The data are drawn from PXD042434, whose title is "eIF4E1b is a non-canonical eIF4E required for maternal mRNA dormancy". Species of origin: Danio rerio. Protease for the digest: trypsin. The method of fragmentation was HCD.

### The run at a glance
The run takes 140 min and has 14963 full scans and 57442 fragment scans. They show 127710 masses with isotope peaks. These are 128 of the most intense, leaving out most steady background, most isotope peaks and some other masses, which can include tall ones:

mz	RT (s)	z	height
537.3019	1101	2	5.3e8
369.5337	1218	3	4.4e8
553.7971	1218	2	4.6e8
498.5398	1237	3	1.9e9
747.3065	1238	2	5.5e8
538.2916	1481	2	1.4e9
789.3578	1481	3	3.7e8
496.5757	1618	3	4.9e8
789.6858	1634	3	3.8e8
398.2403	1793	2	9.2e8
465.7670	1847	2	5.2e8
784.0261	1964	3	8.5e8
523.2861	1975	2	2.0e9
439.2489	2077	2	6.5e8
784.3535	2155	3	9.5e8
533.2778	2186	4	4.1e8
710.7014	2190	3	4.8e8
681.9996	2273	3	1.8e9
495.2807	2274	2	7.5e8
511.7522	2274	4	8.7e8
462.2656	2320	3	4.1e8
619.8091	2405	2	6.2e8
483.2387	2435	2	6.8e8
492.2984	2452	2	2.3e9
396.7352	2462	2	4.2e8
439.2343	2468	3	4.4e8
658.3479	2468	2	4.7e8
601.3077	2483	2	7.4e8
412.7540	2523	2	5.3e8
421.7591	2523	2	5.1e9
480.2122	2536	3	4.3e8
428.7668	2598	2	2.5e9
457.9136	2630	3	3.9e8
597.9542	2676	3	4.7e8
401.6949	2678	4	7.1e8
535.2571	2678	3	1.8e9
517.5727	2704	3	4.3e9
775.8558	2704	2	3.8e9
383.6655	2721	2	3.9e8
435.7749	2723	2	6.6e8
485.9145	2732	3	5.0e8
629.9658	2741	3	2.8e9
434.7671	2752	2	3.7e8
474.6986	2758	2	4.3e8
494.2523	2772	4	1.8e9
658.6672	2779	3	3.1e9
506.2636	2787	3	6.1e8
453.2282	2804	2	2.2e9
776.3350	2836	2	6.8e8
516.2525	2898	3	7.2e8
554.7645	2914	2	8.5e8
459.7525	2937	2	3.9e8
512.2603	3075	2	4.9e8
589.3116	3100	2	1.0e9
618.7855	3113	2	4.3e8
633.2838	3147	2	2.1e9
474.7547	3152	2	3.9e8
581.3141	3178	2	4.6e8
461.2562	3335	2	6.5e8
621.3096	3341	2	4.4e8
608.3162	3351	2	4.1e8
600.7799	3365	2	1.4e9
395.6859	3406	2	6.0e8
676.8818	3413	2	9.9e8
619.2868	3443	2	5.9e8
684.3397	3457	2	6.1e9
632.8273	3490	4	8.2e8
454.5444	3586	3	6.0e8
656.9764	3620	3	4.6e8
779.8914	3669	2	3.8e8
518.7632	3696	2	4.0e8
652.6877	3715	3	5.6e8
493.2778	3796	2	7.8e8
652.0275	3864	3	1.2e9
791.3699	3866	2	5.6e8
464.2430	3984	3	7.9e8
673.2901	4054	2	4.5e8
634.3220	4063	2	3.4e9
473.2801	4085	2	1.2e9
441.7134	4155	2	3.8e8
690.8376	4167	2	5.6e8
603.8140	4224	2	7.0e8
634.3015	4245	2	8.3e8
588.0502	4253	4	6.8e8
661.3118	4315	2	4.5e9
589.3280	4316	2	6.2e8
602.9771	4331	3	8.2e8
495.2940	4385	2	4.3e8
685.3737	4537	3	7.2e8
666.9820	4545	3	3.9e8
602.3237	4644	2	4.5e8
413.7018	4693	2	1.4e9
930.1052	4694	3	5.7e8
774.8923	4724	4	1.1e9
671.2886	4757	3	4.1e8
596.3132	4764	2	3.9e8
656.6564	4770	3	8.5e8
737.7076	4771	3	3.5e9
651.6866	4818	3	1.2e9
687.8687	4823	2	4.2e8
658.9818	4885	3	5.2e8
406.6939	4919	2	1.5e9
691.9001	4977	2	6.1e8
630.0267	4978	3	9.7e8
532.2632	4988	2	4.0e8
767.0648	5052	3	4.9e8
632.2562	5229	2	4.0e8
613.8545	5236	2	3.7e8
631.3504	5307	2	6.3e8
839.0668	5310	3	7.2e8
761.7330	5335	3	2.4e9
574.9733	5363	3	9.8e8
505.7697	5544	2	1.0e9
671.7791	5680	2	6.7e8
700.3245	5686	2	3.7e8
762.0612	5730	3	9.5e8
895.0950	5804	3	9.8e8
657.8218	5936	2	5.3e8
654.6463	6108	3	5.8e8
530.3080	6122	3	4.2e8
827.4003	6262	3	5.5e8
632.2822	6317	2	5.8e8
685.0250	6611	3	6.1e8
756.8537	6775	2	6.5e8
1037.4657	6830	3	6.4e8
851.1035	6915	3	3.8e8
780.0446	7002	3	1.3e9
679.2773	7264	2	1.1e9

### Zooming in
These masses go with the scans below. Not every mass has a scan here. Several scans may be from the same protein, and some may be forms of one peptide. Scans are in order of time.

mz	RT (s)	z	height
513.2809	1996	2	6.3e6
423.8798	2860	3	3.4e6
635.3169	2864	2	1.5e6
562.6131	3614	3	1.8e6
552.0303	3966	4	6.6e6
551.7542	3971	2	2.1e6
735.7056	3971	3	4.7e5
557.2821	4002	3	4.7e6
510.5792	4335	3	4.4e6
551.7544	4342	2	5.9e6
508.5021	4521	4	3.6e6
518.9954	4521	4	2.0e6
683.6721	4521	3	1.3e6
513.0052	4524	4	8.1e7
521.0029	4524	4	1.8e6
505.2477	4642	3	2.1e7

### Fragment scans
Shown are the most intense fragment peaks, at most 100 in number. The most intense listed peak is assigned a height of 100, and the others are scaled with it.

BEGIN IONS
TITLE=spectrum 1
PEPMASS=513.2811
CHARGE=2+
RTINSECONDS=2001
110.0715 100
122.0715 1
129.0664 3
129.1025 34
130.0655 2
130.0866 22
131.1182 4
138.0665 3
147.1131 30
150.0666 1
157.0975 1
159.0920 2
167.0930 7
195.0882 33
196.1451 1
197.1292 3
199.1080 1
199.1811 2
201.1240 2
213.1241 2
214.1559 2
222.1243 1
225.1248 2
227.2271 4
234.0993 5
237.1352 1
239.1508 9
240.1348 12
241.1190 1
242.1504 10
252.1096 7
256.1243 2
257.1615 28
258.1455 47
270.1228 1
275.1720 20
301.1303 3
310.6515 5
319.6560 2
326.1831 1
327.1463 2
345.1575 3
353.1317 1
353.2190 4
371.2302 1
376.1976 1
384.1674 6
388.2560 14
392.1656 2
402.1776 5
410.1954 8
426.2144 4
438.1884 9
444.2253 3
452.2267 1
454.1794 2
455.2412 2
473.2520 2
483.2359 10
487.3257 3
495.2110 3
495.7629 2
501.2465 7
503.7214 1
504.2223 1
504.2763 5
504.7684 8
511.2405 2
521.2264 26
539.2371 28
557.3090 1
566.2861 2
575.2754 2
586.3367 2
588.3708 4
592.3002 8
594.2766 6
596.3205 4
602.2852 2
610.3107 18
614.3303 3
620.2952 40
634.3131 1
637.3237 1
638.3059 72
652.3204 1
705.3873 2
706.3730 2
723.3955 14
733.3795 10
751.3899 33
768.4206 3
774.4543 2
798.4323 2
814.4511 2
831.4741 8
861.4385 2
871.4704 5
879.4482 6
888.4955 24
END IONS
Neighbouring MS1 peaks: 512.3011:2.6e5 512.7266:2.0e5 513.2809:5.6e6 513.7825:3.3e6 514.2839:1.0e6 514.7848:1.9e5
Peptide call: HGGWTVIQK (0.99)
Source protein: Microfibril-associated glycoprotein 4-like (LOC100334800, A0A2R8PYX8)
Fragment assignments: y1 147.1131; y2 275.1720; y3 388.2560; y4 487.3257; y5 588.3708; y6 774.4543; y7 831.4741; y8 888.4955; b2 195.0882; b3 252.1096; b4 438.1884; b5 539.2371; b5^2 270.1228; b6 638.3059; b6^2 319.6560; b7 751.3899; b7^2 376.1976; b8 879.4482; y1-H2O 129.1025; y1-NH3 130.0866; y2-H2O 257.1615; y2-NH3 258.1455; y3-NH3 371.2302; y7-NH3 814.4511; y8-NH3 871.4704; b3-H2O 234.0993; b5-H2O 521.2264; b6-H2O 620.2952; b6-H2O^2 310.6515; b7-H2O 733.3795; b8-H2O 861.4385; a2 167.0930; a4 410.1954; a5 511.2405; a6 610.3107; a7 723.3955; parent-H2O^2 504.2763; parent-NH3^2 504.7684; int(TV) 201.1240; int(IQ-CO) 214.1559; int(IQ) 242.1504; int(GGW) 301.1303; int(GWT-H2O) 327.1463; int(GWT) 345.1575; int(GGWT) 402.1776; int(GWTV) 444.2253; imm. H 110.0715; imm. W 159.0920

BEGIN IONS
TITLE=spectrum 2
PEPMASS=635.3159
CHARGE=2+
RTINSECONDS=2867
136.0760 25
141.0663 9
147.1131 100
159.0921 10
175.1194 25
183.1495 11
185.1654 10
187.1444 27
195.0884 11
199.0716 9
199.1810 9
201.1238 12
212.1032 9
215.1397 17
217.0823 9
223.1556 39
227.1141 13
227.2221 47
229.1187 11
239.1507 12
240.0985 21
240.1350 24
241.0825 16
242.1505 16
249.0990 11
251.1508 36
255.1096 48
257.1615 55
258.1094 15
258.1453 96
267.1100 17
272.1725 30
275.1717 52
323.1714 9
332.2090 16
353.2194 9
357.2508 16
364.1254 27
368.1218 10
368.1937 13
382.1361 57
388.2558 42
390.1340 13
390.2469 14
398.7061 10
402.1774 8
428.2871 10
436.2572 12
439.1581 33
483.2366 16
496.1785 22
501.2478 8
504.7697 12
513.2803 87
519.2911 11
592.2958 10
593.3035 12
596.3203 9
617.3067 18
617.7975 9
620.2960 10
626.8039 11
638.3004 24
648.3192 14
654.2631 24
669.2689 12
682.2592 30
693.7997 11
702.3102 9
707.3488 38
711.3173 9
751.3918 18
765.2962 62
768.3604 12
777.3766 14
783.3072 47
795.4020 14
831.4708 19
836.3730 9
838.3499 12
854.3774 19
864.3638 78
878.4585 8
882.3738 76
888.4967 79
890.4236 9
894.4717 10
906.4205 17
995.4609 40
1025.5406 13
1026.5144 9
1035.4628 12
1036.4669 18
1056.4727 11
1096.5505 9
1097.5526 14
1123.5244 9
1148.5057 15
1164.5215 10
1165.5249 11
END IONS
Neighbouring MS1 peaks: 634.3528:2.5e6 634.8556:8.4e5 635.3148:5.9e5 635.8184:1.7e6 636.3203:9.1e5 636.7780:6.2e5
Against scan 1, this peptide measures about 244.07 Da heavier. Shared peaks include that scan's y1, y2, y3, y7 and y8. Shifted by that mass: scan 1's b2 to 439.1581 (b4 here), b3 to 496.1785 (b5 here), b4 to 682.2592 (b6 here), b5 to 783.3072 (b7 here), b6 to 882.3738 (b8 here).
Peptide call: DEHGGWTVIQK (0.99)
Source protein: Microfibril-associated glycoprotein 4-like (LOC100334800, A0A2R8PYX8)
Fragment assignments: y1 147.1131; y2 275.1717; y3 388.2558; y7 831.4708; y8 888.4967; y9^2 513.2803; b3 382.1361; b4 439.1581; b5 496.1785; b6 682.2592; b7 783.3072; b8 882.3738; b9 995.4609; b10 1123.5244; y2-H2O 257.1615; y2-NH3 258.1453; y9-NH3^2 504.7697; b3-H2O 364.1254; b7-H2O 765.2962; b8-H2O 864.3638; a2 217.0823; a6 654.2631; a8 854.3774; parent-NH3^2 626.8039; int(HG) 195.0884; int(TV) 201.1238; int(IQ) 242.1505; int(EH-H2O) 249.0990; int(EH) 267.1100; int(GGWT) 402.1774; imm. W 159.0921

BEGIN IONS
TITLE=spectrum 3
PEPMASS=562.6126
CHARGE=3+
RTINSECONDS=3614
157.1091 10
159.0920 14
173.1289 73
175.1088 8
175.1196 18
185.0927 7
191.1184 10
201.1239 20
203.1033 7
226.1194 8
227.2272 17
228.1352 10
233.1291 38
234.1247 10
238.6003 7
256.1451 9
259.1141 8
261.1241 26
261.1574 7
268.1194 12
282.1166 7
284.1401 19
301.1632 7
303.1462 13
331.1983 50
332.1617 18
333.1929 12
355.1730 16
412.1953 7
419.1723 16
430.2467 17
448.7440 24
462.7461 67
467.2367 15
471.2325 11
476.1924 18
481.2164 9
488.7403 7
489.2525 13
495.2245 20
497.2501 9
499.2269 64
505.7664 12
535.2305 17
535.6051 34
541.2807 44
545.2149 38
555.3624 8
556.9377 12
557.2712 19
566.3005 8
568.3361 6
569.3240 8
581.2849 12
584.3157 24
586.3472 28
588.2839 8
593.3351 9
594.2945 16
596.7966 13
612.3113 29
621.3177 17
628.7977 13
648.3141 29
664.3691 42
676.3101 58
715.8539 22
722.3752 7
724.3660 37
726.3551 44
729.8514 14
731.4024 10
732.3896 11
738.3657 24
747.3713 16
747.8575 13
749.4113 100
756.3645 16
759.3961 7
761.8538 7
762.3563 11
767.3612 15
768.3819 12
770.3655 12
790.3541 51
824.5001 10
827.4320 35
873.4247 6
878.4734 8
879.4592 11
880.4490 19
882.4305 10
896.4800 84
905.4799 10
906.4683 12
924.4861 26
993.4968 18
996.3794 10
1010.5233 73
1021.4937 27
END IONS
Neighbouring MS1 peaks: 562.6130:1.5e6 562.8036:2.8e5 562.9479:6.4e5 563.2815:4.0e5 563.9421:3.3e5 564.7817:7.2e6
Peptide call: RM(ox)DGSLNFYRPWK (0.99)
Source protein: Microfibril-associated glycoprotein 4-like (LOC100334800, A0A2R8PYX8)
Fragment assignments: y2 333.1929; y3 430.2467; y4 586.3472; y5 749.4113; y6 896.4800; y6^2 448.7440; y7 1010.5233; y7^2 505.7664; b3 419.1723; b4 476.1924; b4^2 238.6003; b5^2 282.1166; b6 676.3101; b7 790.3541; b10^2 628.7977; b12^2 770.3655; y4-H2O 568.3361; y4-NH3 569.3240; y5-NH3 732.3896; y6-NH3 879.4592; y7-NH3 993.4968; y7-NH3^2 497.2501; y12-H2O^2 756.3645; b3-CH4SO 355.1730; b4-CH4SO 412.1953; b5-CH4SO 499.2269; b5-H2O 545.2149; b6-CH4SO 612.3113; b7-CH4SO 726.3551; b8-CH4SO 873.4247; b12-NH3^2 761.8538; a6 648.3141; a7 762.3563; parent-CH4SO^3 541.2807; parent-NH3^3 556.9377; int(NFYR) 581.2849; imm. W 159.0920; parent-NH3^3 iso1 557.2712
Another precursor seems to contribute: SLPYAYVPSK (2+), giving b2 201.1239; y3 331.1983; y5 593.3351; y6 664.3691; y7 827.4320; y8 924.4861

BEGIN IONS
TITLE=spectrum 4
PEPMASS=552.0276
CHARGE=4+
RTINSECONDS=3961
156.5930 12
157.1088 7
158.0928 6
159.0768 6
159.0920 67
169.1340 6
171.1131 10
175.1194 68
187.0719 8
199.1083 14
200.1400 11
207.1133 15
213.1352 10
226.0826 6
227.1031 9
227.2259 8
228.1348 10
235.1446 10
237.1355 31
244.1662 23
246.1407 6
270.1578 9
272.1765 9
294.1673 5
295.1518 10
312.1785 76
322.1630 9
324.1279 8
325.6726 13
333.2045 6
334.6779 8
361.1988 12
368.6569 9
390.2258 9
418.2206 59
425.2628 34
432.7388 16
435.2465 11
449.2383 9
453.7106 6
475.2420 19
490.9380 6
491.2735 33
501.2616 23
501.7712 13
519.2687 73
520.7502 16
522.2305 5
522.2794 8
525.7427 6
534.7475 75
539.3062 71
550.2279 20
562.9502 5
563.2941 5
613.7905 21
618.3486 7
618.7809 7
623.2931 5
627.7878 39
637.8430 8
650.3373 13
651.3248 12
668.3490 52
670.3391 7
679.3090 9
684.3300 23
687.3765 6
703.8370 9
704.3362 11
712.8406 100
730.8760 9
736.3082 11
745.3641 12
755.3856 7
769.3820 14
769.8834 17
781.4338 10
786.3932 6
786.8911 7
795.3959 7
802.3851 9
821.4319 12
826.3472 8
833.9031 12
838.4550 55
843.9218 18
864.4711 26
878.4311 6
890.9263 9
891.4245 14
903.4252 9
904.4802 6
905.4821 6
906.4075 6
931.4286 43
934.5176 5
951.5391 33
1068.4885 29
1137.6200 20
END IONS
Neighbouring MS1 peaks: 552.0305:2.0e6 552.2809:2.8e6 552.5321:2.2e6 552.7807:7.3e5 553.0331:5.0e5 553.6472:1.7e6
Peptide call: RGFGTPEGEHWLGLENIHR (0.90)
Source protein: Microfibril-associated glycoprotein 4-like (LOC100334800, A0A2R8PYX8)
Fragment assignments: y1 175.1194; y2 312.1785; y2^2 156.5930; y3 425.2628; y3^2 213.1352; y4 539.3062; y4^2 270.1578; y5 668.3490; y5^2 334.6779; y6 781.4338; y7 838.4550; y8 951.5391; y9 1137.6200; y10^2 637.8430; y12^2 730.8760; y13^2 795.3959; y14^2 843.9218; y14^3 562.9502; b3 361.1988; b4 418.2206; b5 519.2687; b7 745.3641; b8 802.3851; b9 931.4286; b10 1068.4885; b10^2 534.7475; b11^2 627.7878; b12^2 684.3300; b13^2 712.8406; b14^2 769.3820; b15^2 833.9031; b16^2 890.9263; y1-H2O 157.1088; y1-NH3 158.0928; y2-H2O 294.1673; y2-NH3 295.1518; y4-NH3 522.2794; y5-H2O 650.3373; y5-NH3 651.3248; y5-H2O^2 325.6726; y7-NH3 821.4319; y8-NH3 934.5176; y13-H2O^2 786.3932; b5-H2O 501.2616; b10-H2O^2 525.7427; b11-H2O^2 618.7809; b13-H2O^2 703.8370; a3 333.2045; a4 390.2258; a5 491.2735; int(GT) 159.0768; int(LG) 171.1131; int(EG) 187.0719; int(TP) 199.1083; int(NI-CO) 200.1400; int(PE) 227.1031; int(NI) 228.1348; int(PEGEH) 550.2279; int(PEGEHW) 736.3082; imm. W 159.0920; b13-H2O^2 iso1 704.3362; b14^2 iso1 769.8834; y13-H2O^2 iso1 786.8911; b16^2 iso1 891.4245

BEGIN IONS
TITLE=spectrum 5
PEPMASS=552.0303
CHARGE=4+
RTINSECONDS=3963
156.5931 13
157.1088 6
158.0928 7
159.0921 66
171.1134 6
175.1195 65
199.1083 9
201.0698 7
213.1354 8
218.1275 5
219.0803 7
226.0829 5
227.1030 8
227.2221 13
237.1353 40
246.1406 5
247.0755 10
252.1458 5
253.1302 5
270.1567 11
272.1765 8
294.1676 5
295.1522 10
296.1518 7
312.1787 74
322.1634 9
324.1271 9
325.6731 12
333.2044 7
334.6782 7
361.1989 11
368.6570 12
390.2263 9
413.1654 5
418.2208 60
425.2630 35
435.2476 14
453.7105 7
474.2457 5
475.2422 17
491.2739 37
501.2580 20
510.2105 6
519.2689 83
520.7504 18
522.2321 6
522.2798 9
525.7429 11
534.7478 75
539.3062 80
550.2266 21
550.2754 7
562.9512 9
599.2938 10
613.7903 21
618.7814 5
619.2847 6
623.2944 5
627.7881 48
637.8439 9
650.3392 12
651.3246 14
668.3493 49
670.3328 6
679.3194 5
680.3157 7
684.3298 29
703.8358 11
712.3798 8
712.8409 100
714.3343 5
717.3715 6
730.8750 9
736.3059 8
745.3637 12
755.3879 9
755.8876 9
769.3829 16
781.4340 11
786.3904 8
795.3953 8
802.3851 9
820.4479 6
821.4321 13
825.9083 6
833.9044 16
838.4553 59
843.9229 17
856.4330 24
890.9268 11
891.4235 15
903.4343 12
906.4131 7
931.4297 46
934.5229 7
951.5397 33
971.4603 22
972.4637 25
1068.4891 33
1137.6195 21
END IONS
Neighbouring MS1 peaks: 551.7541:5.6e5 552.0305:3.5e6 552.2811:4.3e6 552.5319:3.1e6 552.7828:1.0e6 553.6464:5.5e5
Same precursor as scan 4 and at about the same time. The peaks in common include scan 4's y7, y8, y9, y10^2, y12^2, y13^2, y14^2 and y14^3.
Peptide call: RGFGTPEGEHWLGLENIHR (0.99)
Source protein: Microfibril-associated glycoprotein 4-like (LOC100334800, A0A2R8PYX8)
Fragment assignments: y1 175.1195; y2 312.1787; y2^2 156.5931; y3 425.2630; y3^2 213.1354; y4 539.3062; y4^2 270.1567; y5 668.3493; y5^2 334.6782; y6 781.4340; y7 838.4553; y8 951.5397; y9 1137.6195; y10^2 637.8439; y12^2 730.8750; y13^2 795.3953; y14^2 843.9229; y14^3 562.9512; b3 361.1989; b4 418.2208; b5 519.2689; b7 745.3637; b8 802.3851; b9 931.4297; b10 1068.4891; b10^2 534.7478; b11^2 627.7881; b12^2 684.3298; b13^2 712.8409; b14^2 769.3829; b15^2 833.9044; b16^2 890.9268; y1-H2O 157.1088; y1-NH3 158.0928; y2-H2O 294.1676; y2-NH3 295.1522; y4-NH3 522.2798; y5-H2O 650.3392; y5-NH3 651.3246; y5-H2O^2 325.6731; y7-H2O 820.4479; y7-NH3 821.4321; y13-H2O^2 786.3904; b5-H2O 501.2580; b6-NH3 599.2938; b10-H2O^2 525.7429; b11-H2O^2 618.7814; b13-H2O^2 703.8358; a3 333.2044; a4 390.2263; a5 491.2739; a7 717.3715; a9 903.4343; int(LG) 171.1134; int(TP) 199.1083; int(PE) 227.1030; int(PEGE) 413.1654; int(GEHW) 510.2105; int(PEGEH) 550.2266; int(PEGEHW) 736.3059; imm. W 159.0921; b11-H2O^2 iso1 619.2847; b16^2 iso1 891.4235

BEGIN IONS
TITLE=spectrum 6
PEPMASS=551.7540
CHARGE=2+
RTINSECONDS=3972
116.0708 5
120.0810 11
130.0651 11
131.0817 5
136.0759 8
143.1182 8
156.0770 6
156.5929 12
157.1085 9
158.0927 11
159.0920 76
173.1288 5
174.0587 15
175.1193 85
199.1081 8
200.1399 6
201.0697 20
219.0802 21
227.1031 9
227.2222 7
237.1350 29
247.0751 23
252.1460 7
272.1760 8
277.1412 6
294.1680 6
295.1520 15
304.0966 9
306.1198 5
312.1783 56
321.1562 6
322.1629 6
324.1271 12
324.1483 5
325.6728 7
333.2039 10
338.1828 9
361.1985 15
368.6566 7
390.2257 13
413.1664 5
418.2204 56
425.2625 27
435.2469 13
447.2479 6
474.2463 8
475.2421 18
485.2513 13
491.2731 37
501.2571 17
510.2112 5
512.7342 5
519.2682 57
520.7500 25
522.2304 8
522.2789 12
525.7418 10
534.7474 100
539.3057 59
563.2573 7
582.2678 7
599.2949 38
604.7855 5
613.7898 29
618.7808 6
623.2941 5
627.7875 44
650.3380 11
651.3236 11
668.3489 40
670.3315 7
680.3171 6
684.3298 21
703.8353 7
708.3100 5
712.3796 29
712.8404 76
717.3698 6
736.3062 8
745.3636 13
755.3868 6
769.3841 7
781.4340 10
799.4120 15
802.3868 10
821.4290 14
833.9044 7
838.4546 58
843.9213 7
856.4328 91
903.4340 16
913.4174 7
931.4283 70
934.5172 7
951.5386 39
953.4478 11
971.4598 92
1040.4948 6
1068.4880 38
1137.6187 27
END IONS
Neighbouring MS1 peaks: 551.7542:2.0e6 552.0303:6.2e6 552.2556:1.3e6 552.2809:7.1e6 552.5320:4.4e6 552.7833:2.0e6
Peptide call: MDGSLNFYR (0.99)
Source protein: Microfibril-associated glycoprotein 4-like (LOC100334800, A0A2R8PYX8)
Fragment assignments: y1 175.1193; y2 338.1828; y3 485.2513; y4 599.2949; y5 712.3796; y6 799.4120; y7 856.4328; y8 971.4598; b2 247.0751; b3 304.0966; y1-H2O 157.1085; y1-NH3 158.0927; y2-NH3 321.1562; y4-NH3 582.2678; y8-H2O 953.4478; a2 219.0802; imm. F 120.0810; imm. Y 136.0759

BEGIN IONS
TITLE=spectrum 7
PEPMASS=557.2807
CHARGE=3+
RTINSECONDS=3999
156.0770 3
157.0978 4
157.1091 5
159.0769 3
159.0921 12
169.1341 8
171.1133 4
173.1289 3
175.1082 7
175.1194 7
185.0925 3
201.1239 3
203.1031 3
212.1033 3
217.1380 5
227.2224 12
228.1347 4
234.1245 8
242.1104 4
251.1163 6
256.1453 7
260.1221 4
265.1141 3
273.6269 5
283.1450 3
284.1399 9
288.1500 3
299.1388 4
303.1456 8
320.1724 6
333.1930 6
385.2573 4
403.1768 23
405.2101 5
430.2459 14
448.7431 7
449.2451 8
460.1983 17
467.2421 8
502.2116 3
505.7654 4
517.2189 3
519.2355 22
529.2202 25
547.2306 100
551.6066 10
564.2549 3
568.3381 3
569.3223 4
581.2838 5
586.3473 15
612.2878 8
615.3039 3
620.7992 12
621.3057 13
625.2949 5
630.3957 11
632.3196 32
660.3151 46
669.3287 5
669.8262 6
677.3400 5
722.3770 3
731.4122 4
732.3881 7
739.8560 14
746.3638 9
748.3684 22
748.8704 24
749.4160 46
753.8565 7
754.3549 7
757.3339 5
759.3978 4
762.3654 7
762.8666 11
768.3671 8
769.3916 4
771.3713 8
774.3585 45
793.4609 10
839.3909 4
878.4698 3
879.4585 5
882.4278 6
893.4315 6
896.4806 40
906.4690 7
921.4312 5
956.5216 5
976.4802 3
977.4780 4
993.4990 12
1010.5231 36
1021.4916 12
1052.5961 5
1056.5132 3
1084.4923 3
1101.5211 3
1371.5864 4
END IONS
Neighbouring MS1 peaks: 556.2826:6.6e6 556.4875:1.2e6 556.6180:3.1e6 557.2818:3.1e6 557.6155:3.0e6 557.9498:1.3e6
Relative to scan 3, the neutral mass is about 16.00 Da lighter. Recurring here: scan 3's y2, y3, y4, y5, y6, y6^2, y7 and y7^2. Moved by the same mass, divided by the ion's charge: scan 3's b3 to 403.1768, b4 to 460.1983, b6 to 660.3151, b7 to 774.3585, b10^2 to 620.7992.
Peptide call: RMDGSLNFYRPWK (0.99)
Source protein: Microfibril-associated glycoprotein 4-like (LOC100334800, A0A2R8PYX8)
Fragment assignments: y2 333.1930; y3 430.2459; y4 586.3473; y5 749.4160; y6 896.4806; y6^2 448.7431; y7 1010.5231; y7^2 505.7654; b2 288.1500; b3 403.1768; b4 460.1983; b5 547.2306; b6 660.3151; b7 774.3585; b8 921.4312; b9 1084.4923; b10^2 620.7992; b11^2 669.3287; b12^2 762.3654; y4-H2O 568.3381; y4-NH3 569.3223; y5-NH3 732.3881; y6-NH3 879.4585; y7-NH3 993.4990; y12-H2O^2 748.3684; b5-H2O 529.2202; b5-H2O^2 265.1141; b7-NH3 757.3339; b10-NH3^2 612.2878; b12-NH3^2 753.8565; a5 519.2355; a6 632.3196; a7 746.3638; a8 893.4315; parent-NH3^3 551.6066; int(SL-CO) 173.1289; int(SL) 201.1239; int(LN) 228.1347; int(PW-CO) 256.1453; int(PW) 284.1399; int(YR) 320.1724; int(FYR) 467.2421; int(NFYR) 581.2838; imm. W 159.0921; y6^2 iso1 449.2451; b10^2 iso1 621.3057; b11^2 iso1 669.8262; y12-H2O^2 iso1 748.8704; b12-NH3^2 iso1 754.3549; b12^2 iso1 762.8666

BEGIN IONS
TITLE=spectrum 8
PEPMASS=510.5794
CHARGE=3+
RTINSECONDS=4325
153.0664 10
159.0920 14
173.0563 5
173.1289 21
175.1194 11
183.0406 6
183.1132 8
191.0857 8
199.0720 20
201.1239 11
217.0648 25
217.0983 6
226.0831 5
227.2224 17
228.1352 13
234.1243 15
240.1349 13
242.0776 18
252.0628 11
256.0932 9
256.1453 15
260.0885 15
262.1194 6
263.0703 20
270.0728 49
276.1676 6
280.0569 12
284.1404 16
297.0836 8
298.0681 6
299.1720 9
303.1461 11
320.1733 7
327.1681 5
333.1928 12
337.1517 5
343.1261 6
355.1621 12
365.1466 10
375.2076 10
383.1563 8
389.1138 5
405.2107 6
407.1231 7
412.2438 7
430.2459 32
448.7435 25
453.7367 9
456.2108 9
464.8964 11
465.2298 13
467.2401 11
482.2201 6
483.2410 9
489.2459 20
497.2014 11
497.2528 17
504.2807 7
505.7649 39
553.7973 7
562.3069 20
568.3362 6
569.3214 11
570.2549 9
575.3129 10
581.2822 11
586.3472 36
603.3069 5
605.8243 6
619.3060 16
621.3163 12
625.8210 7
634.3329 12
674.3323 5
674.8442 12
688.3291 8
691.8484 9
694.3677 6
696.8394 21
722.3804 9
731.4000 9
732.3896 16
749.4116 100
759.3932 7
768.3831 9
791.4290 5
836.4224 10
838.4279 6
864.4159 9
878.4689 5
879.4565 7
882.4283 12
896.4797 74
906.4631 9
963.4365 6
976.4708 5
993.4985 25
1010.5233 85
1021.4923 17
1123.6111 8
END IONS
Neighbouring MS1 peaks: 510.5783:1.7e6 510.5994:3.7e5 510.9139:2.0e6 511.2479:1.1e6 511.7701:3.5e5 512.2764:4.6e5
Relative to scan 3, the neutral mass is about 156.10 Da lighter. Shared peaks include scan 3's y2, y3, y4, y5, y6, y6^2, y7 and y7^2. Shifted by that mass: scan 3's b3 to 263.0703 (b2 here).
Peptide call: M(ox)DGSLNFYRPWK (0.99)
Source protein: Microfibril-associated glycoprotein 4-like (LOC100334800, A0A2R8PYX8)
Fragment assignments: y2 333.1928; y3 430.2459; y4 586.3472; y5 749.4116; y5^2 375.2076; y6 896.4797; y6^2 448.7435; y7 1010.5233; y7^2 505.7649; y8 1123.6111; y8^2 562.3069; y9^2 605.8243; y10^2 634.3329; y11^2 691.8484; b2 263.0703; b4 407.1231; y4-H2O 568.3362; y4-NH3 569.3214; y5-NH3 732.3896; y6-NH3 879.4565; y7-NH3 993.4985; y7-NH3^2 497.2528; y8-NH3^2 553.7973; y10-NH3^2 625.8210; b2-CH4SO 199.0720; b3-CH4SO 256.0932; b4-CH4SO 343.1261; b4-H2O 389.1138; b5-CH4SO 456.2108; b6-CH4SO 570.2549; parent-CH4SO^3 489.2459; int(DG) 173.0563; int(SL-CO) 173.1289; int(SL-H2O) 183.1132; int(SL) 201.1239; int(LN) 228.1352; int(NF-CO) 234.1243; int(DGS-H2O) 242.0776; int(PW-CO) 256.1453; int(DGS) 260.0885; int(NF) 262.1194; int(PW) 284.1404; int(YR) 320.1733; int(FYR) 467.2401; int(NFYR) 581.2822; int(YRPW) 603.3069; imm. W 159.0920

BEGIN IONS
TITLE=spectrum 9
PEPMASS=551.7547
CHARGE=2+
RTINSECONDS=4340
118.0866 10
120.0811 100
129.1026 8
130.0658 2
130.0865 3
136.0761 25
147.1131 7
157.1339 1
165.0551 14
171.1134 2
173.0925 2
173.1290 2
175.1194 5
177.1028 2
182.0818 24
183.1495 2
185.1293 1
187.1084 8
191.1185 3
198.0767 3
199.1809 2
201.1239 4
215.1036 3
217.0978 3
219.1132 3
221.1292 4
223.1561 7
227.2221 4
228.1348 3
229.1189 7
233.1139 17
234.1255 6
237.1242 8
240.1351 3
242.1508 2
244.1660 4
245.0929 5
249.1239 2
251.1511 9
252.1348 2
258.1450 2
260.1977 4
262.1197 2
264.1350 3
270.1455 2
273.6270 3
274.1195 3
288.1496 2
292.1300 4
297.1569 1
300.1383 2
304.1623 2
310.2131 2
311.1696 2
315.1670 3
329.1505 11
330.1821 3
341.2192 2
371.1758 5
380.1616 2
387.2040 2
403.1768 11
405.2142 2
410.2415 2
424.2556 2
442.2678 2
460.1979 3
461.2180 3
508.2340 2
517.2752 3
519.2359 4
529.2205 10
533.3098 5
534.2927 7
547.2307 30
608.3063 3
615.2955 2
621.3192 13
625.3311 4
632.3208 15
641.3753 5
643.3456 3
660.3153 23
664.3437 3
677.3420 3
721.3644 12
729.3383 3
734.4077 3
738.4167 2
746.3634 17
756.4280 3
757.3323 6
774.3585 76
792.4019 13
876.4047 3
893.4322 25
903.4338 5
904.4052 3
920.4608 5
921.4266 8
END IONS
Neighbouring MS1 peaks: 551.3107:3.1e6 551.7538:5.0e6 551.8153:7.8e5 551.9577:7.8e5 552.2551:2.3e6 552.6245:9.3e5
Compared with scan 7, the neutral mass is about 567.33 Da lighter. The peaks in common include scan 7's b2, b3, b4, b5, b6, b7 and b8. Moved by the same mass: scan 7's y6 to 329.1505 (y2 here).
Peptide call: RMDGSLNFY (0.99)
Source protein: Microfibril-associated glycoprotein 4-like (LOC100334800, A0A2R8PYX8)
Fragment assignments: y1 182.0818; y2 329.1505; b2 288.1496; b3 403.1768; b4 460.1979; b5 547.2307; b5^2 274.1195; b6 660.3153; b7 774.3585; b8 921.4266; b8^2 461.2180; b5-H2O 529.2205; b7-NH3 757.3323; b8-NH3 904.4052; a5 519.2359; a6 632.3208; a7 746.3634; a8 893.4322; int(SL-CO) 173.1290; int(SL) 201.1239; int(LN) 228.1348; int(NF-CO) 234.1255; int(GSL-H2O) 240.1351; int(GSL) 258.1450; int(NF) 262.1197; int(SLN-H2O) 297.1569; int(SLN) 315.1670; imm. F 120.0811; imm. Y 136.0761

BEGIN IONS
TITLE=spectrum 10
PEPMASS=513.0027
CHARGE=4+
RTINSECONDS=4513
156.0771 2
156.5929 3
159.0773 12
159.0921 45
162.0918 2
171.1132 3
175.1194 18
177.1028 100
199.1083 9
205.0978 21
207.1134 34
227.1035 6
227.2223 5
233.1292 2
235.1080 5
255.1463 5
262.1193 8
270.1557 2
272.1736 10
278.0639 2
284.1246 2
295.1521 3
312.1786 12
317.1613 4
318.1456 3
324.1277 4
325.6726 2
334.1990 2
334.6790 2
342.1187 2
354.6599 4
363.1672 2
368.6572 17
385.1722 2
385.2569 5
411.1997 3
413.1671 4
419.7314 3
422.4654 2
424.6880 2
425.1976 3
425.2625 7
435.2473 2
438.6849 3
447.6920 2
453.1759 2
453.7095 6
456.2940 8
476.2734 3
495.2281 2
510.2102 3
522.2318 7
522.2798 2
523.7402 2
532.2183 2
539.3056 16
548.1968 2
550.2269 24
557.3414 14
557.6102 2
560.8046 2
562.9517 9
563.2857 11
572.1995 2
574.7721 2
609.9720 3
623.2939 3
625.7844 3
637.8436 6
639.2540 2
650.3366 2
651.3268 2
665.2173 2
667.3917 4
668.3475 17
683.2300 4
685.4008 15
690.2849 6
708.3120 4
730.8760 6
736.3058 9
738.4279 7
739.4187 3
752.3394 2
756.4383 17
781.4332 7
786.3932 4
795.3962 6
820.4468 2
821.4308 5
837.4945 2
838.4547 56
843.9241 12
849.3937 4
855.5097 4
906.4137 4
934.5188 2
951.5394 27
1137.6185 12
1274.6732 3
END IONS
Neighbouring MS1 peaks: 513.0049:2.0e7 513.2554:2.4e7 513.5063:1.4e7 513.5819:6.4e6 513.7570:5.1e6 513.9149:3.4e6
Relative to scan 4, this peptide measures about 156.10 Da lighter. Shared peaks include that scan's y7, y8, y9, y10^2, y12^2, y13^2, y14^2 and y14^3. Moved by the same mass: scan 4's b3 to 205.0978 (b2 here), b4 to 262.1193 (b3 here), b5 to 363.1672 (b4 here).
Peptide call: GFGTPEGEHWLGLENIHR (0.99)
Source protein: Microfibril-associated glycoprotein 4-like (LOC100334800, A0A2R8PYX8)
Fragment assignments: y1 175.1194; y2 312.1786; y2^2 156.5929; y3 425.2625; y4 539.3056; y4^2 270.1557; y5 668.3475; y5^2 334.6790; y6 781.4332; y7 838.4547; y7^2 419.7314; y8 951.5394; y8^2 476.2734; y9 1137.6185; y10 1274.6732; y10^2 637.8436; y12^2 730.8760; y13^2 795.3962; y14^2 843.9241; y14^3 562.9517; b2 205.0978; b3 262.1193; b4 363.1672; y2-NH3 295.1521; y4-NH3 522.2798; y5-H2O 650.3366; y5-NH3 651.3268; y5-H2O^2 325.6726; y7-H2O 820.4468; y7-NH3 821.4308; y8-NH3 934.5188; y9-NH3^2 560.8046; y13-H2O^2 786.3932; b9-H2O^2 447.6920; b12-H2O^2 625.7844; a2 177.1028; int(GT) 159.0773; int(LG) 171.1132; int(TP) 199.1083; int(PE) 227.1035; int(PEG) 284.1246; int(GTPE) 385.1722; int(PEGE) 413.1671; int(EGEH) 453.1759; int(GEHW) 510.2102; int(PEGEH) 550.2269; int(PEGEHW) 736.3058; imm. W 159.0921; y14^3 iso1 563.2857

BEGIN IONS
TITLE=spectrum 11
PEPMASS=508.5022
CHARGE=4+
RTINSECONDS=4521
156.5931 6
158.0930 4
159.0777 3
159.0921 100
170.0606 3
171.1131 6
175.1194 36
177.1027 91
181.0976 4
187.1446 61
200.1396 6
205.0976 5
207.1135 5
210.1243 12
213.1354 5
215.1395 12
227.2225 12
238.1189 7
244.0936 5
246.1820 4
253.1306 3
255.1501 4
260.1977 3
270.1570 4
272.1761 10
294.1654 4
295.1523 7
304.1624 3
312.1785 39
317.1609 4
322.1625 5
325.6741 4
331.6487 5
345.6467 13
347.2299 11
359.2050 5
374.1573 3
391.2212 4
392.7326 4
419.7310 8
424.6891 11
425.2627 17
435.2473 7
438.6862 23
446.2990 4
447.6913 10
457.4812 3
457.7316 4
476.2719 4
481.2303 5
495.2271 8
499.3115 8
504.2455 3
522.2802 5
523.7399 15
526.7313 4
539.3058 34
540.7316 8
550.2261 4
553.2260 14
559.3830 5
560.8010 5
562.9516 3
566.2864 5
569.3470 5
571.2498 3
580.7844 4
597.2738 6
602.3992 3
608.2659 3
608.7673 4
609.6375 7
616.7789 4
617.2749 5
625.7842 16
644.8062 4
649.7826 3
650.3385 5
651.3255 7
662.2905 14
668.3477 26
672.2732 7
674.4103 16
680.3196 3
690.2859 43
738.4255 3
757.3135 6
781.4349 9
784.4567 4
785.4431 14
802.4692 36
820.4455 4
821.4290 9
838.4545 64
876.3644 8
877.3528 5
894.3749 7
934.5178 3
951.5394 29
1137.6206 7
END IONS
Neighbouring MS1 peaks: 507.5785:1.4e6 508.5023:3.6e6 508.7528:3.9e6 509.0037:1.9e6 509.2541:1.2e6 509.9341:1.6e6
Peptide call: GFGT(-h2o)PEGEHWLGLENIHR (0.45) / GFGTPE(-h2o)GEHWLGLENIHR (0.20) / GFGTPEGE(-h2o)HWLGLENIHR (0.20) / something else (0.15)
Positional isomers that this scan does not fully resolve.
Source protein: Microfibril-associated glycoprotein 4-like (LOC100334800, A0A2R8PYX8)
Fragment assignments for the first candidate: y1 175.1194; y2 312.1785; y2^2 156.5931; y3 425.2627; y3^2 213.1354; y4 539.3058; y4^2 270.1570; y5 668.3477; y6 781.4349; y6^2 391.2212; y7 838.4545; y7^2 419.7310; y8 951.5394; y8^2 476.2719; y9 1137.6206; y14^3 562.9516; y16^3 609.6375; y16^4 457.4812; b2 205.0976; b6 571.2498; b8 757.3135; b9 894.3749; b9^2 447.6913; b10^2 540.7316; b11^2 597.2738; b12^2 625.7842; y1-NH3 158.0930; y2-H2O 294.1654; y2-NH3 295.1523; y4-NH3 522.2802; y5-H2O 650.3385; y5-NH3 651.3255; y5-H2O^2 325.6741; y7-H2O 820.4455; y7-NH3 821.4290; y8-NH3 934.5178; y9-NH3^2 560.8010; b9-H2O 876.3644; b9-H2O^2 438.6862; b12-H2O^2 616.7789; a2 177.1027; parent-NH3^4 504.2455; int(LG) 171.1131; int(T(-h2o)P) 181.0976; int(GT(-h2o)P) 238.1189; int(EN) 244.0936; int(PEGEH) 550.2261; imm. W 159.0921; y16^4 iso1 457.7316; b12-H2O^2 iso1 617.2749

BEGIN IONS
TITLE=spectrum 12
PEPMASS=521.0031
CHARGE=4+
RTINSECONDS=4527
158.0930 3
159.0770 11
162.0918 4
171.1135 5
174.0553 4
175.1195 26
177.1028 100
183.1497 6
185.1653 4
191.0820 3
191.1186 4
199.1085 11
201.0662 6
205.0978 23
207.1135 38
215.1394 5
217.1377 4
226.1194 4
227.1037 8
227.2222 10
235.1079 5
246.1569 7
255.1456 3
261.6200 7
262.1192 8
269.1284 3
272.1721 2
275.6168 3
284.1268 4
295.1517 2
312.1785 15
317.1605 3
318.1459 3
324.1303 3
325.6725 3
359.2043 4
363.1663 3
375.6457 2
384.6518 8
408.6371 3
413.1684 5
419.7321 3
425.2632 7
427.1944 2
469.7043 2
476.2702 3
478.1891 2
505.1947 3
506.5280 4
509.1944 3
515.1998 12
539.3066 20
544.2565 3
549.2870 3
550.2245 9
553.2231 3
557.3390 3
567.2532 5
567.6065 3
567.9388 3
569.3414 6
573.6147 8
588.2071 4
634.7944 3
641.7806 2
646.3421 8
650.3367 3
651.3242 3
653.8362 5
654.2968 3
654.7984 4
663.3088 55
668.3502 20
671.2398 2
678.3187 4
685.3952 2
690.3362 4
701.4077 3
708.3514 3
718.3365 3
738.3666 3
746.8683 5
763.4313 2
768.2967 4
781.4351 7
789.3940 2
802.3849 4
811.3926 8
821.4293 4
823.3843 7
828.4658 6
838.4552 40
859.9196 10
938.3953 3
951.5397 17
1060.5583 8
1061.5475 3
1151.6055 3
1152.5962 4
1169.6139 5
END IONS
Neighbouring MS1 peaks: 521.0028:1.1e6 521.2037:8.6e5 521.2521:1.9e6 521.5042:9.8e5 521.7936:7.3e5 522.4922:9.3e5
Relative to scan 10, this peptide measures about 32.00 Da heavier. Recurring here: scan 10's y3, y4, y5, y6, y7, y7^2, y8 and y8^2. Moved by the same mass, divided by the ion's charge: scan 10's y9 to 1169.6139, y10^2 to 653.8362, y12^2 to 746.8683, y13^2 to 811.3926, y14^2 to 859.9196.
Peptide call: GFGTPEGEHW(diox)LGLENIHR (0.90)
Source protein: Microfibril-associated glycoprotein 4-like (LOC100334800, A0A2R8PYX8)
Fragment assignments: y1 175.1195; y2 312.1785; y3 425.2632; y4 539.3066; y5 668.3502; y6 781.4351; y7 838.4552; y7^2 419.7321; y8 951.5397; y8^2 476.2702; y9 1169.6139; y10^2 653.8362; y12^2 746.8683; y13^2 811.3926; y14^2 859.9196; y14^3 573.6147; b2 205.0978; b3 262.1192; b4 363.1663; y1-NH3 158.0930; y2-NH3 295.1517; y5-H2O 650.3367; y5-NH3 651.3242; y5-H2O^2 325.6725; y7-NH3 821.4293; y9-H2O 1151.6055; y13-H2O^2 802.3849; b12-H2O^2 641.7806; a2 177.1028; int(GT) 159.0770; int(LG) 171.1135; int(TP) 199.1085; int(PE) 227.1037; int(PEG) 284.1268; int(GEH) 324.1303; int(PEGE) 413.1684; int(PEGEH) 550.2245; int(PEGEHW(diox)) 768.2967

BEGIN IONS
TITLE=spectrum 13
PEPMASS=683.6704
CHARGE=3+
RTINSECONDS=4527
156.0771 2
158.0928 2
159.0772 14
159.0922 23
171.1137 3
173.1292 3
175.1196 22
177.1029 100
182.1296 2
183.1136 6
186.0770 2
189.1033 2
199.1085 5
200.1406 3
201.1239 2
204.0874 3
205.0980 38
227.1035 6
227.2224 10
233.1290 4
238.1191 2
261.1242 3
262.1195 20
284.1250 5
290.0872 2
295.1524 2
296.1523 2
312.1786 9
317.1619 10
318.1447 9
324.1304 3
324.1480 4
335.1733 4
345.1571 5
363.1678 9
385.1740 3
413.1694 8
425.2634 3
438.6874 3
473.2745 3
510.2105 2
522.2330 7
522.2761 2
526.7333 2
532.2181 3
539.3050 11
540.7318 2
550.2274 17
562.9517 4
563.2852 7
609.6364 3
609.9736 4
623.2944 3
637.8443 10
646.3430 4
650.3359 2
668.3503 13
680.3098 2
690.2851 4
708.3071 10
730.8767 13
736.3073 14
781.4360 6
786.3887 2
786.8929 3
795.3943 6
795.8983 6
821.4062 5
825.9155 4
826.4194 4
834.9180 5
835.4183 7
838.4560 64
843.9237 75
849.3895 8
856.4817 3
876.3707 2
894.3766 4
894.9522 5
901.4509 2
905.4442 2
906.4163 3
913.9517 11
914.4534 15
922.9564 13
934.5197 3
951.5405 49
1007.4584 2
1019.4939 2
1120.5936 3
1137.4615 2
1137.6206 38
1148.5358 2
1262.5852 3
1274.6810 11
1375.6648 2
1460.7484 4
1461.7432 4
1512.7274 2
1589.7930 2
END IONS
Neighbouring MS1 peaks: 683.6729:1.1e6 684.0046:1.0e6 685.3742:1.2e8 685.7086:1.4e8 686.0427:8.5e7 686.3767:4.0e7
Same neutral mass as scan 10, in a different charge state and at about the same time. The peaks in common include that scan's y7, y8, y9, y10, y10^2, y12^2, y13^2 and y14^2.
Peptide call: GFGTPEGEHWLGLENIHR (0.99)
Source protein: Microfibril-associated glycoprotein 4-like (LOC100334800, A0A2R8PYX8)
Fragment assignments: y1 175.1196; y2 312.1786; y3 425.2634; y4 539.3050; y5 668.3503; y6 781.4360; y7 838.4560; y8 951.5405; y9 1137.6206; y10 1274.6810; y10^2 637.8443; y12 1460.7484; y12^2 730.8767; y13 1589.7930; y13^2 795.3943; y14^2 843.9237; y16^2 922.9564; b2 205.0980; b3 262.1195; b4 363.1678; y1-NH3 158.0928; y2-NH3 295.1524; y4-NH3 522.2761; y5-H2O 650.3359; y8-NH3 934.5197; y9-NH3 1120.5936; y13-H2O^2 786.3887; y14-H2O^2 834.9180; y14-NH3^2 835.4183; y16-H2O^2 913.9517; y16-NH3^2 914.4534; b4-H2O 345.1571; b9-H2O 894.3766; b10-H2O^2 540.7318; a2 177.1029; a4 335.1733; int(GT) 159.0772; int(LG) 171.1137; int(TP) 199.1085; int(PE) 227.1035; int(PEG) 284.1250; int(HW-CO) 296.1523; int(GEH) 324.1304; int(HW) 324.1480; int(GTPE) 385.1740; int(PEGE) 413.1694; int(GEHW) 510.2105; int(PEGEH) 550.2274; int(PEGEHW) 736.3073; imm. W 159.0922; y13-H2O^2 iso1 786.8929; y13^2 iso1 795.8983; y12 iso1 1461.7432

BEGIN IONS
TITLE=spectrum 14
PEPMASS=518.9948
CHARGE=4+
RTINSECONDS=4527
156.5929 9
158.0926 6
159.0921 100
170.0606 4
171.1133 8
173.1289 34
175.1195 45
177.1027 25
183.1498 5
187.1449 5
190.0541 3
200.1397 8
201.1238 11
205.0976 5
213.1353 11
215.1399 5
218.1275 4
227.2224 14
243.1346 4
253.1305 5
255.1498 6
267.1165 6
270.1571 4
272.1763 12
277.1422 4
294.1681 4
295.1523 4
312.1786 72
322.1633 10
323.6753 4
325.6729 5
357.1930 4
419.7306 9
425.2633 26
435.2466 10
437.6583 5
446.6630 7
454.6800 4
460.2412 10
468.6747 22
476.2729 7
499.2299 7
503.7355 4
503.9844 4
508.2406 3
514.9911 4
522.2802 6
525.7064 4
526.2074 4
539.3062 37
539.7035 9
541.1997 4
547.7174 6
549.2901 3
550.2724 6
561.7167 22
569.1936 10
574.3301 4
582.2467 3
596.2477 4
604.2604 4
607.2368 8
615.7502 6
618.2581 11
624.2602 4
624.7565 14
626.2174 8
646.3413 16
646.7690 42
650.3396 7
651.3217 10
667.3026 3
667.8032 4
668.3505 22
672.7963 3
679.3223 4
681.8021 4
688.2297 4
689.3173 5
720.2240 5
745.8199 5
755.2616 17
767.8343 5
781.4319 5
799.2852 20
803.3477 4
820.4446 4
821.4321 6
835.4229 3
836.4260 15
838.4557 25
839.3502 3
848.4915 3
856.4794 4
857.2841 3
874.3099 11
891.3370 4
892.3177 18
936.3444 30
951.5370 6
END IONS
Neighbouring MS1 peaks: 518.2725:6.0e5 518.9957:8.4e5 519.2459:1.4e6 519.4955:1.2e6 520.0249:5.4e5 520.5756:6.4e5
Relative to scan 13, this peptide measures about 23.96 Da heavier. Shared peaks include that scan's y1, y2, y3, y4, y5, y6, y7 and y8.
Peptide call: GFGTPEGEHWLGLENIHR, carrying an aluminium ion in place of three protons (+23.958 Da) at an undetermined site (0.90)
Source protein: Microfibril-associated glycoprotein 4-like (LOC100334800, A0A2R8PYX8)
Fragment assignments: y1 175.1195; y2 312.1786; y2^2 156.5929; y3 425.2633; y3^2 213.1353; y4 539.3062; y4^2 270.1571; y5 668.3505; y6 781.4319; y7 838.4557; y7^2 419.7306; y8 951.5370; y8^2 476.2729; b2 205.0976; b8 799.2852; b9 936.3444; b9^2 468.6747; b10^2 561.7167; b11^2 618.2581; b12^2 646.7690; b14^2 767.8343; y1-NH3 158.0926; y2-H2O 294.1681; y2-NH3 295.1523; y4-NH3 522.2802; y5-H2O 650.3396; y5-NH3 651.3217; y5-H2O^2 325.6729; y7-H2O 820.4446; y7-NH3 821.4321; a2 177.1027; int(LG) 171.1133; int(LE-CO) 215.1399; int(LE) 243.1346; int(WLG) 357.1930; imm. W 159.0921

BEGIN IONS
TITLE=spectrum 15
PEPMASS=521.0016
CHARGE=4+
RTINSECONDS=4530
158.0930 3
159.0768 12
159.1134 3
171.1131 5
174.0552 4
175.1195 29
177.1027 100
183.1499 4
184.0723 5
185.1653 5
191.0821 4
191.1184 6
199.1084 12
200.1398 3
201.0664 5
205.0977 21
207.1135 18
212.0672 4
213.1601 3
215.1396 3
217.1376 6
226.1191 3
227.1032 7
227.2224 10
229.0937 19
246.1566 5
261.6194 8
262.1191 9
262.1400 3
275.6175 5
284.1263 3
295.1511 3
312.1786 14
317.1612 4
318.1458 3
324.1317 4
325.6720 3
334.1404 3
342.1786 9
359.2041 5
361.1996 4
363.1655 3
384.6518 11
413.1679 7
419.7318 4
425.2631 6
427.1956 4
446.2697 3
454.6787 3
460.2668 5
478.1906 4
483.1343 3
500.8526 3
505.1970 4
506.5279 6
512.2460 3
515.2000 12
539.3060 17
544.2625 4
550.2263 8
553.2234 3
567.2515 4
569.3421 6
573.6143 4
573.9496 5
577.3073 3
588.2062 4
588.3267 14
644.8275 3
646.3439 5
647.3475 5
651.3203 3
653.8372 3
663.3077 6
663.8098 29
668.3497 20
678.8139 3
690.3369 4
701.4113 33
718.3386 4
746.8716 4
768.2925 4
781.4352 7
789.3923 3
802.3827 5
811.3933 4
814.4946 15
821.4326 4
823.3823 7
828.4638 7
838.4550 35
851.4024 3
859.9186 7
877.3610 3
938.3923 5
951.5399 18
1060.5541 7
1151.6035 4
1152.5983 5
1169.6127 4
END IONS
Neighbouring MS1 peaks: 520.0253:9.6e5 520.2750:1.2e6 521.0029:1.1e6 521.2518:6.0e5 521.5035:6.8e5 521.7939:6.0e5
The same precursor as scan 12 and at about the same time. Recurring here: scan 12's y7^2, y8, y9, y10^2, y12^2, y13^2, y14^2 and y14^3.
Peptide call: GFGTPEGEHW(diox)LGLENIHR (0.90)
Source protein: Microfibril-associated glycoprotein 4-like (LOC100334800, A0A2R8PYX8)
Fragment assignments: y1 175.1195; y2 312.1786; y3 425.2631; y4 539.3060; y5 668.3497; y6 781.4352; y7 838.4550; y7^2 419.7318; y8 951.5399; y9 1169.6127; y10^2 653.8372; y12^2 746.8716; y13^2 811.3933; y14^2 859.9186; y14^3 573.6143; b2 205.0977; b3 262.1191; b4 363.1655; y1-NH3 158.0930; y2-NH3 295.1511; y5-NH3 651.3203; y5-H2O^2 325.6720; y7-NH3 821.4326; y9-H2O 1151.6035; y10-H2O^2 644.8275; y13-H2O^2 802.3827; y14-NH3^2 851.4024; a2 177.1027; int(GT) 159.0768; int(LG) 171.1131; int(TP) 199.1084; int(PE) 227.1032; int(PEG) 284.1263; int(GEH) 324.1317; int(PEGE) 413.1679; int(PEGEH) 550.2263; int(PEGEHW(diox)) 768.2925; y14^3 iso1 573.9496; y9-H2O iso1 1152.5983

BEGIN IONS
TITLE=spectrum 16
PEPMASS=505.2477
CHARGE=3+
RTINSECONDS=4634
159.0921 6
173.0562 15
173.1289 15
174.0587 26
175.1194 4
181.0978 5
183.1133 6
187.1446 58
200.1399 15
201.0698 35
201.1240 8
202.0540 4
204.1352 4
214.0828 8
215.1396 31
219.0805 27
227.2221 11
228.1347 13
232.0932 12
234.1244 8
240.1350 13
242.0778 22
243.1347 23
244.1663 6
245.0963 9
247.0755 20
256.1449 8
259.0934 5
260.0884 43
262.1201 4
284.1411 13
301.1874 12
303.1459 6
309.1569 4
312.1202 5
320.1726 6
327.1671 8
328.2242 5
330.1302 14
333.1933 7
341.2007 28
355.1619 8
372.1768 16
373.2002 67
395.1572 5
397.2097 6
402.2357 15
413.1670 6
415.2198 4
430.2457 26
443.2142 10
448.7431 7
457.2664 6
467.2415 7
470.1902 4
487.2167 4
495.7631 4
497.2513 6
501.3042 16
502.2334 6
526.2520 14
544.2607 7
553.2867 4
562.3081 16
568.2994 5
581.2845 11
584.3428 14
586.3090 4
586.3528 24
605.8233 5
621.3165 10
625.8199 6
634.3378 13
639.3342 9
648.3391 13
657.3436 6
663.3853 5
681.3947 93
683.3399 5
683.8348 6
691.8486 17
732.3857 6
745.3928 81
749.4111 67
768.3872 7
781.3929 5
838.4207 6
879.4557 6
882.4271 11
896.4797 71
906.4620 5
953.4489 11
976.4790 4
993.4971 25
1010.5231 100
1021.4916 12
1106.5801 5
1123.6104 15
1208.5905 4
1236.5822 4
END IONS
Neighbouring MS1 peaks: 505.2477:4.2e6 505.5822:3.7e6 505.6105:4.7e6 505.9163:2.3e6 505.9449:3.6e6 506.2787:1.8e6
Compared with scan 8, the neutral mass is about 16.00 Da lighter. The peaks in common include that scan's y6, y6^2, y7, y8, y8^2, y9^2, y10^2 and y11^2. Shifted by that mass: scan 8's b2 to 247.0755.
Peptide call: MDGSLNFYRPWK (0.99)
Source protein: Microfibril-associated glycoprotein 4-like (LOC100334800, A0A2R8PYX8)
Fragment assignments: y2 333.1933; y3 430.2457; y4 586.3528; y5 749.4111; y6 896.4797; y6^2 448.7431; y7 1010.5231; y8 1123.6104; y8^2 562.3081; y9^2 605.8233; y10^2 634.3378; y11^2 691.8486; b2 247.0755; y5-NH3 732.3857; y6-NH3 879.4557; y7-NH3 993.4971; y7-NH3^2 497.2513; y8-NH3 1106.5801; y10-NH3^2 625.8199; y11-NH3^2 683.3399; a2 219.0805; int(DGS-H2O) 242.0778; int(DGS) 260.0884; int(FYR) 467.2415; int(NFYR) 581.2845; imm. W 159.0921

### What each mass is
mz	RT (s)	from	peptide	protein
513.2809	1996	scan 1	HGGWTVIQK	Microfibril-associated glycoprotein 4-like (A0A2R8PYX8)
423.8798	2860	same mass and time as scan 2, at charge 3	DEHGGWTVIQK	Microfibril-associated glycoprotein 4-like (A0A2R8PYX8)
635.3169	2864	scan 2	DEHGGWTVIQK	Microfibril-associated glycoprotein 4-like (A0A2R8PYX8)
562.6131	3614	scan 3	RM(ox)DGSLNFYRPWK	Microfibril-associated glycoprotein 4-like (A0A2R8PYX8)
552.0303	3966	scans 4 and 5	RGFGTPEGEHWLGLENIHR	Microfibril-associated glycoprotein 4-like (A0A2R8PYX8)
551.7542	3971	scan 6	MDGSLNFYR	Microfibril-associated glycoprotein 4-like (A0A2R8PYX8)
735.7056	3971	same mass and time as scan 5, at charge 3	RGFGTPEGEHWLGLENIHR	Microfibril-associated glycoprotein 4-like (A0A2R8PYX8)
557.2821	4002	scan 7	RMDGSLNFYRPWK	Microfibril-associated glycoprotein 4-like (A0A2R8PYX8)
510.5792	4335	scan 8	M(ox)DGSLNFYRPWK	Microfibril-associated glycoprotein 4-like (A0A2R8PYX8)
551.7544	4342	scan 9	RMDGSLNFY	Microfibril-associated glycoprotein 4-like (A0A2R8PYX8)
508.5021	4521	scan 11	GFGT(-h2o)PEGEHWLGLENIHR (site uncertain)	Microfibril-associated glycoprotein 4-like (A0A2R8PYX8)
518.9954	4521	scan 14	GFGTPEGEHWLGLENIHR plus an aluminium ion in place of three protons (+23.958 Da), site not determined	Microfibril-associated glycoprotein 4-like (A0A2R8PYX8)
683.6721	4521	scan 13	GFGTPEGEHWLGLENIHR	Microfibril-associated glycoprotein 4-like (A0A2R8PYX8)
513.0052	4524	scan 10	GFGTPEGEHWLGLENIHR	Microfibril-associated glycoprotein 4-like (A0A2R8PYX8)
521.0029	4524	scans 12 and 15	GFGTPEGEHW(diox)LGLENIHR	Microfibril-associated glycoprotein 4-like (A0A2R8PYX8)
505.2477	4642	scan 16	MDGSLNFYRPWK	Microfibril-associated glycoprotein 4-like (A0A2R8PYX8)

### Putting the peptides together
- Scans 1, 2, 3, 4, 5, 6, 7, 8, 9, 10, 11, 12, 13, 14, 15 and 16: 8 peptides of Microfibril-associated glycoprotein 4-like (LOC100334800, A0A2R8PYX8). These scans cover residues 67-90 and 94-112 of its 246 residues.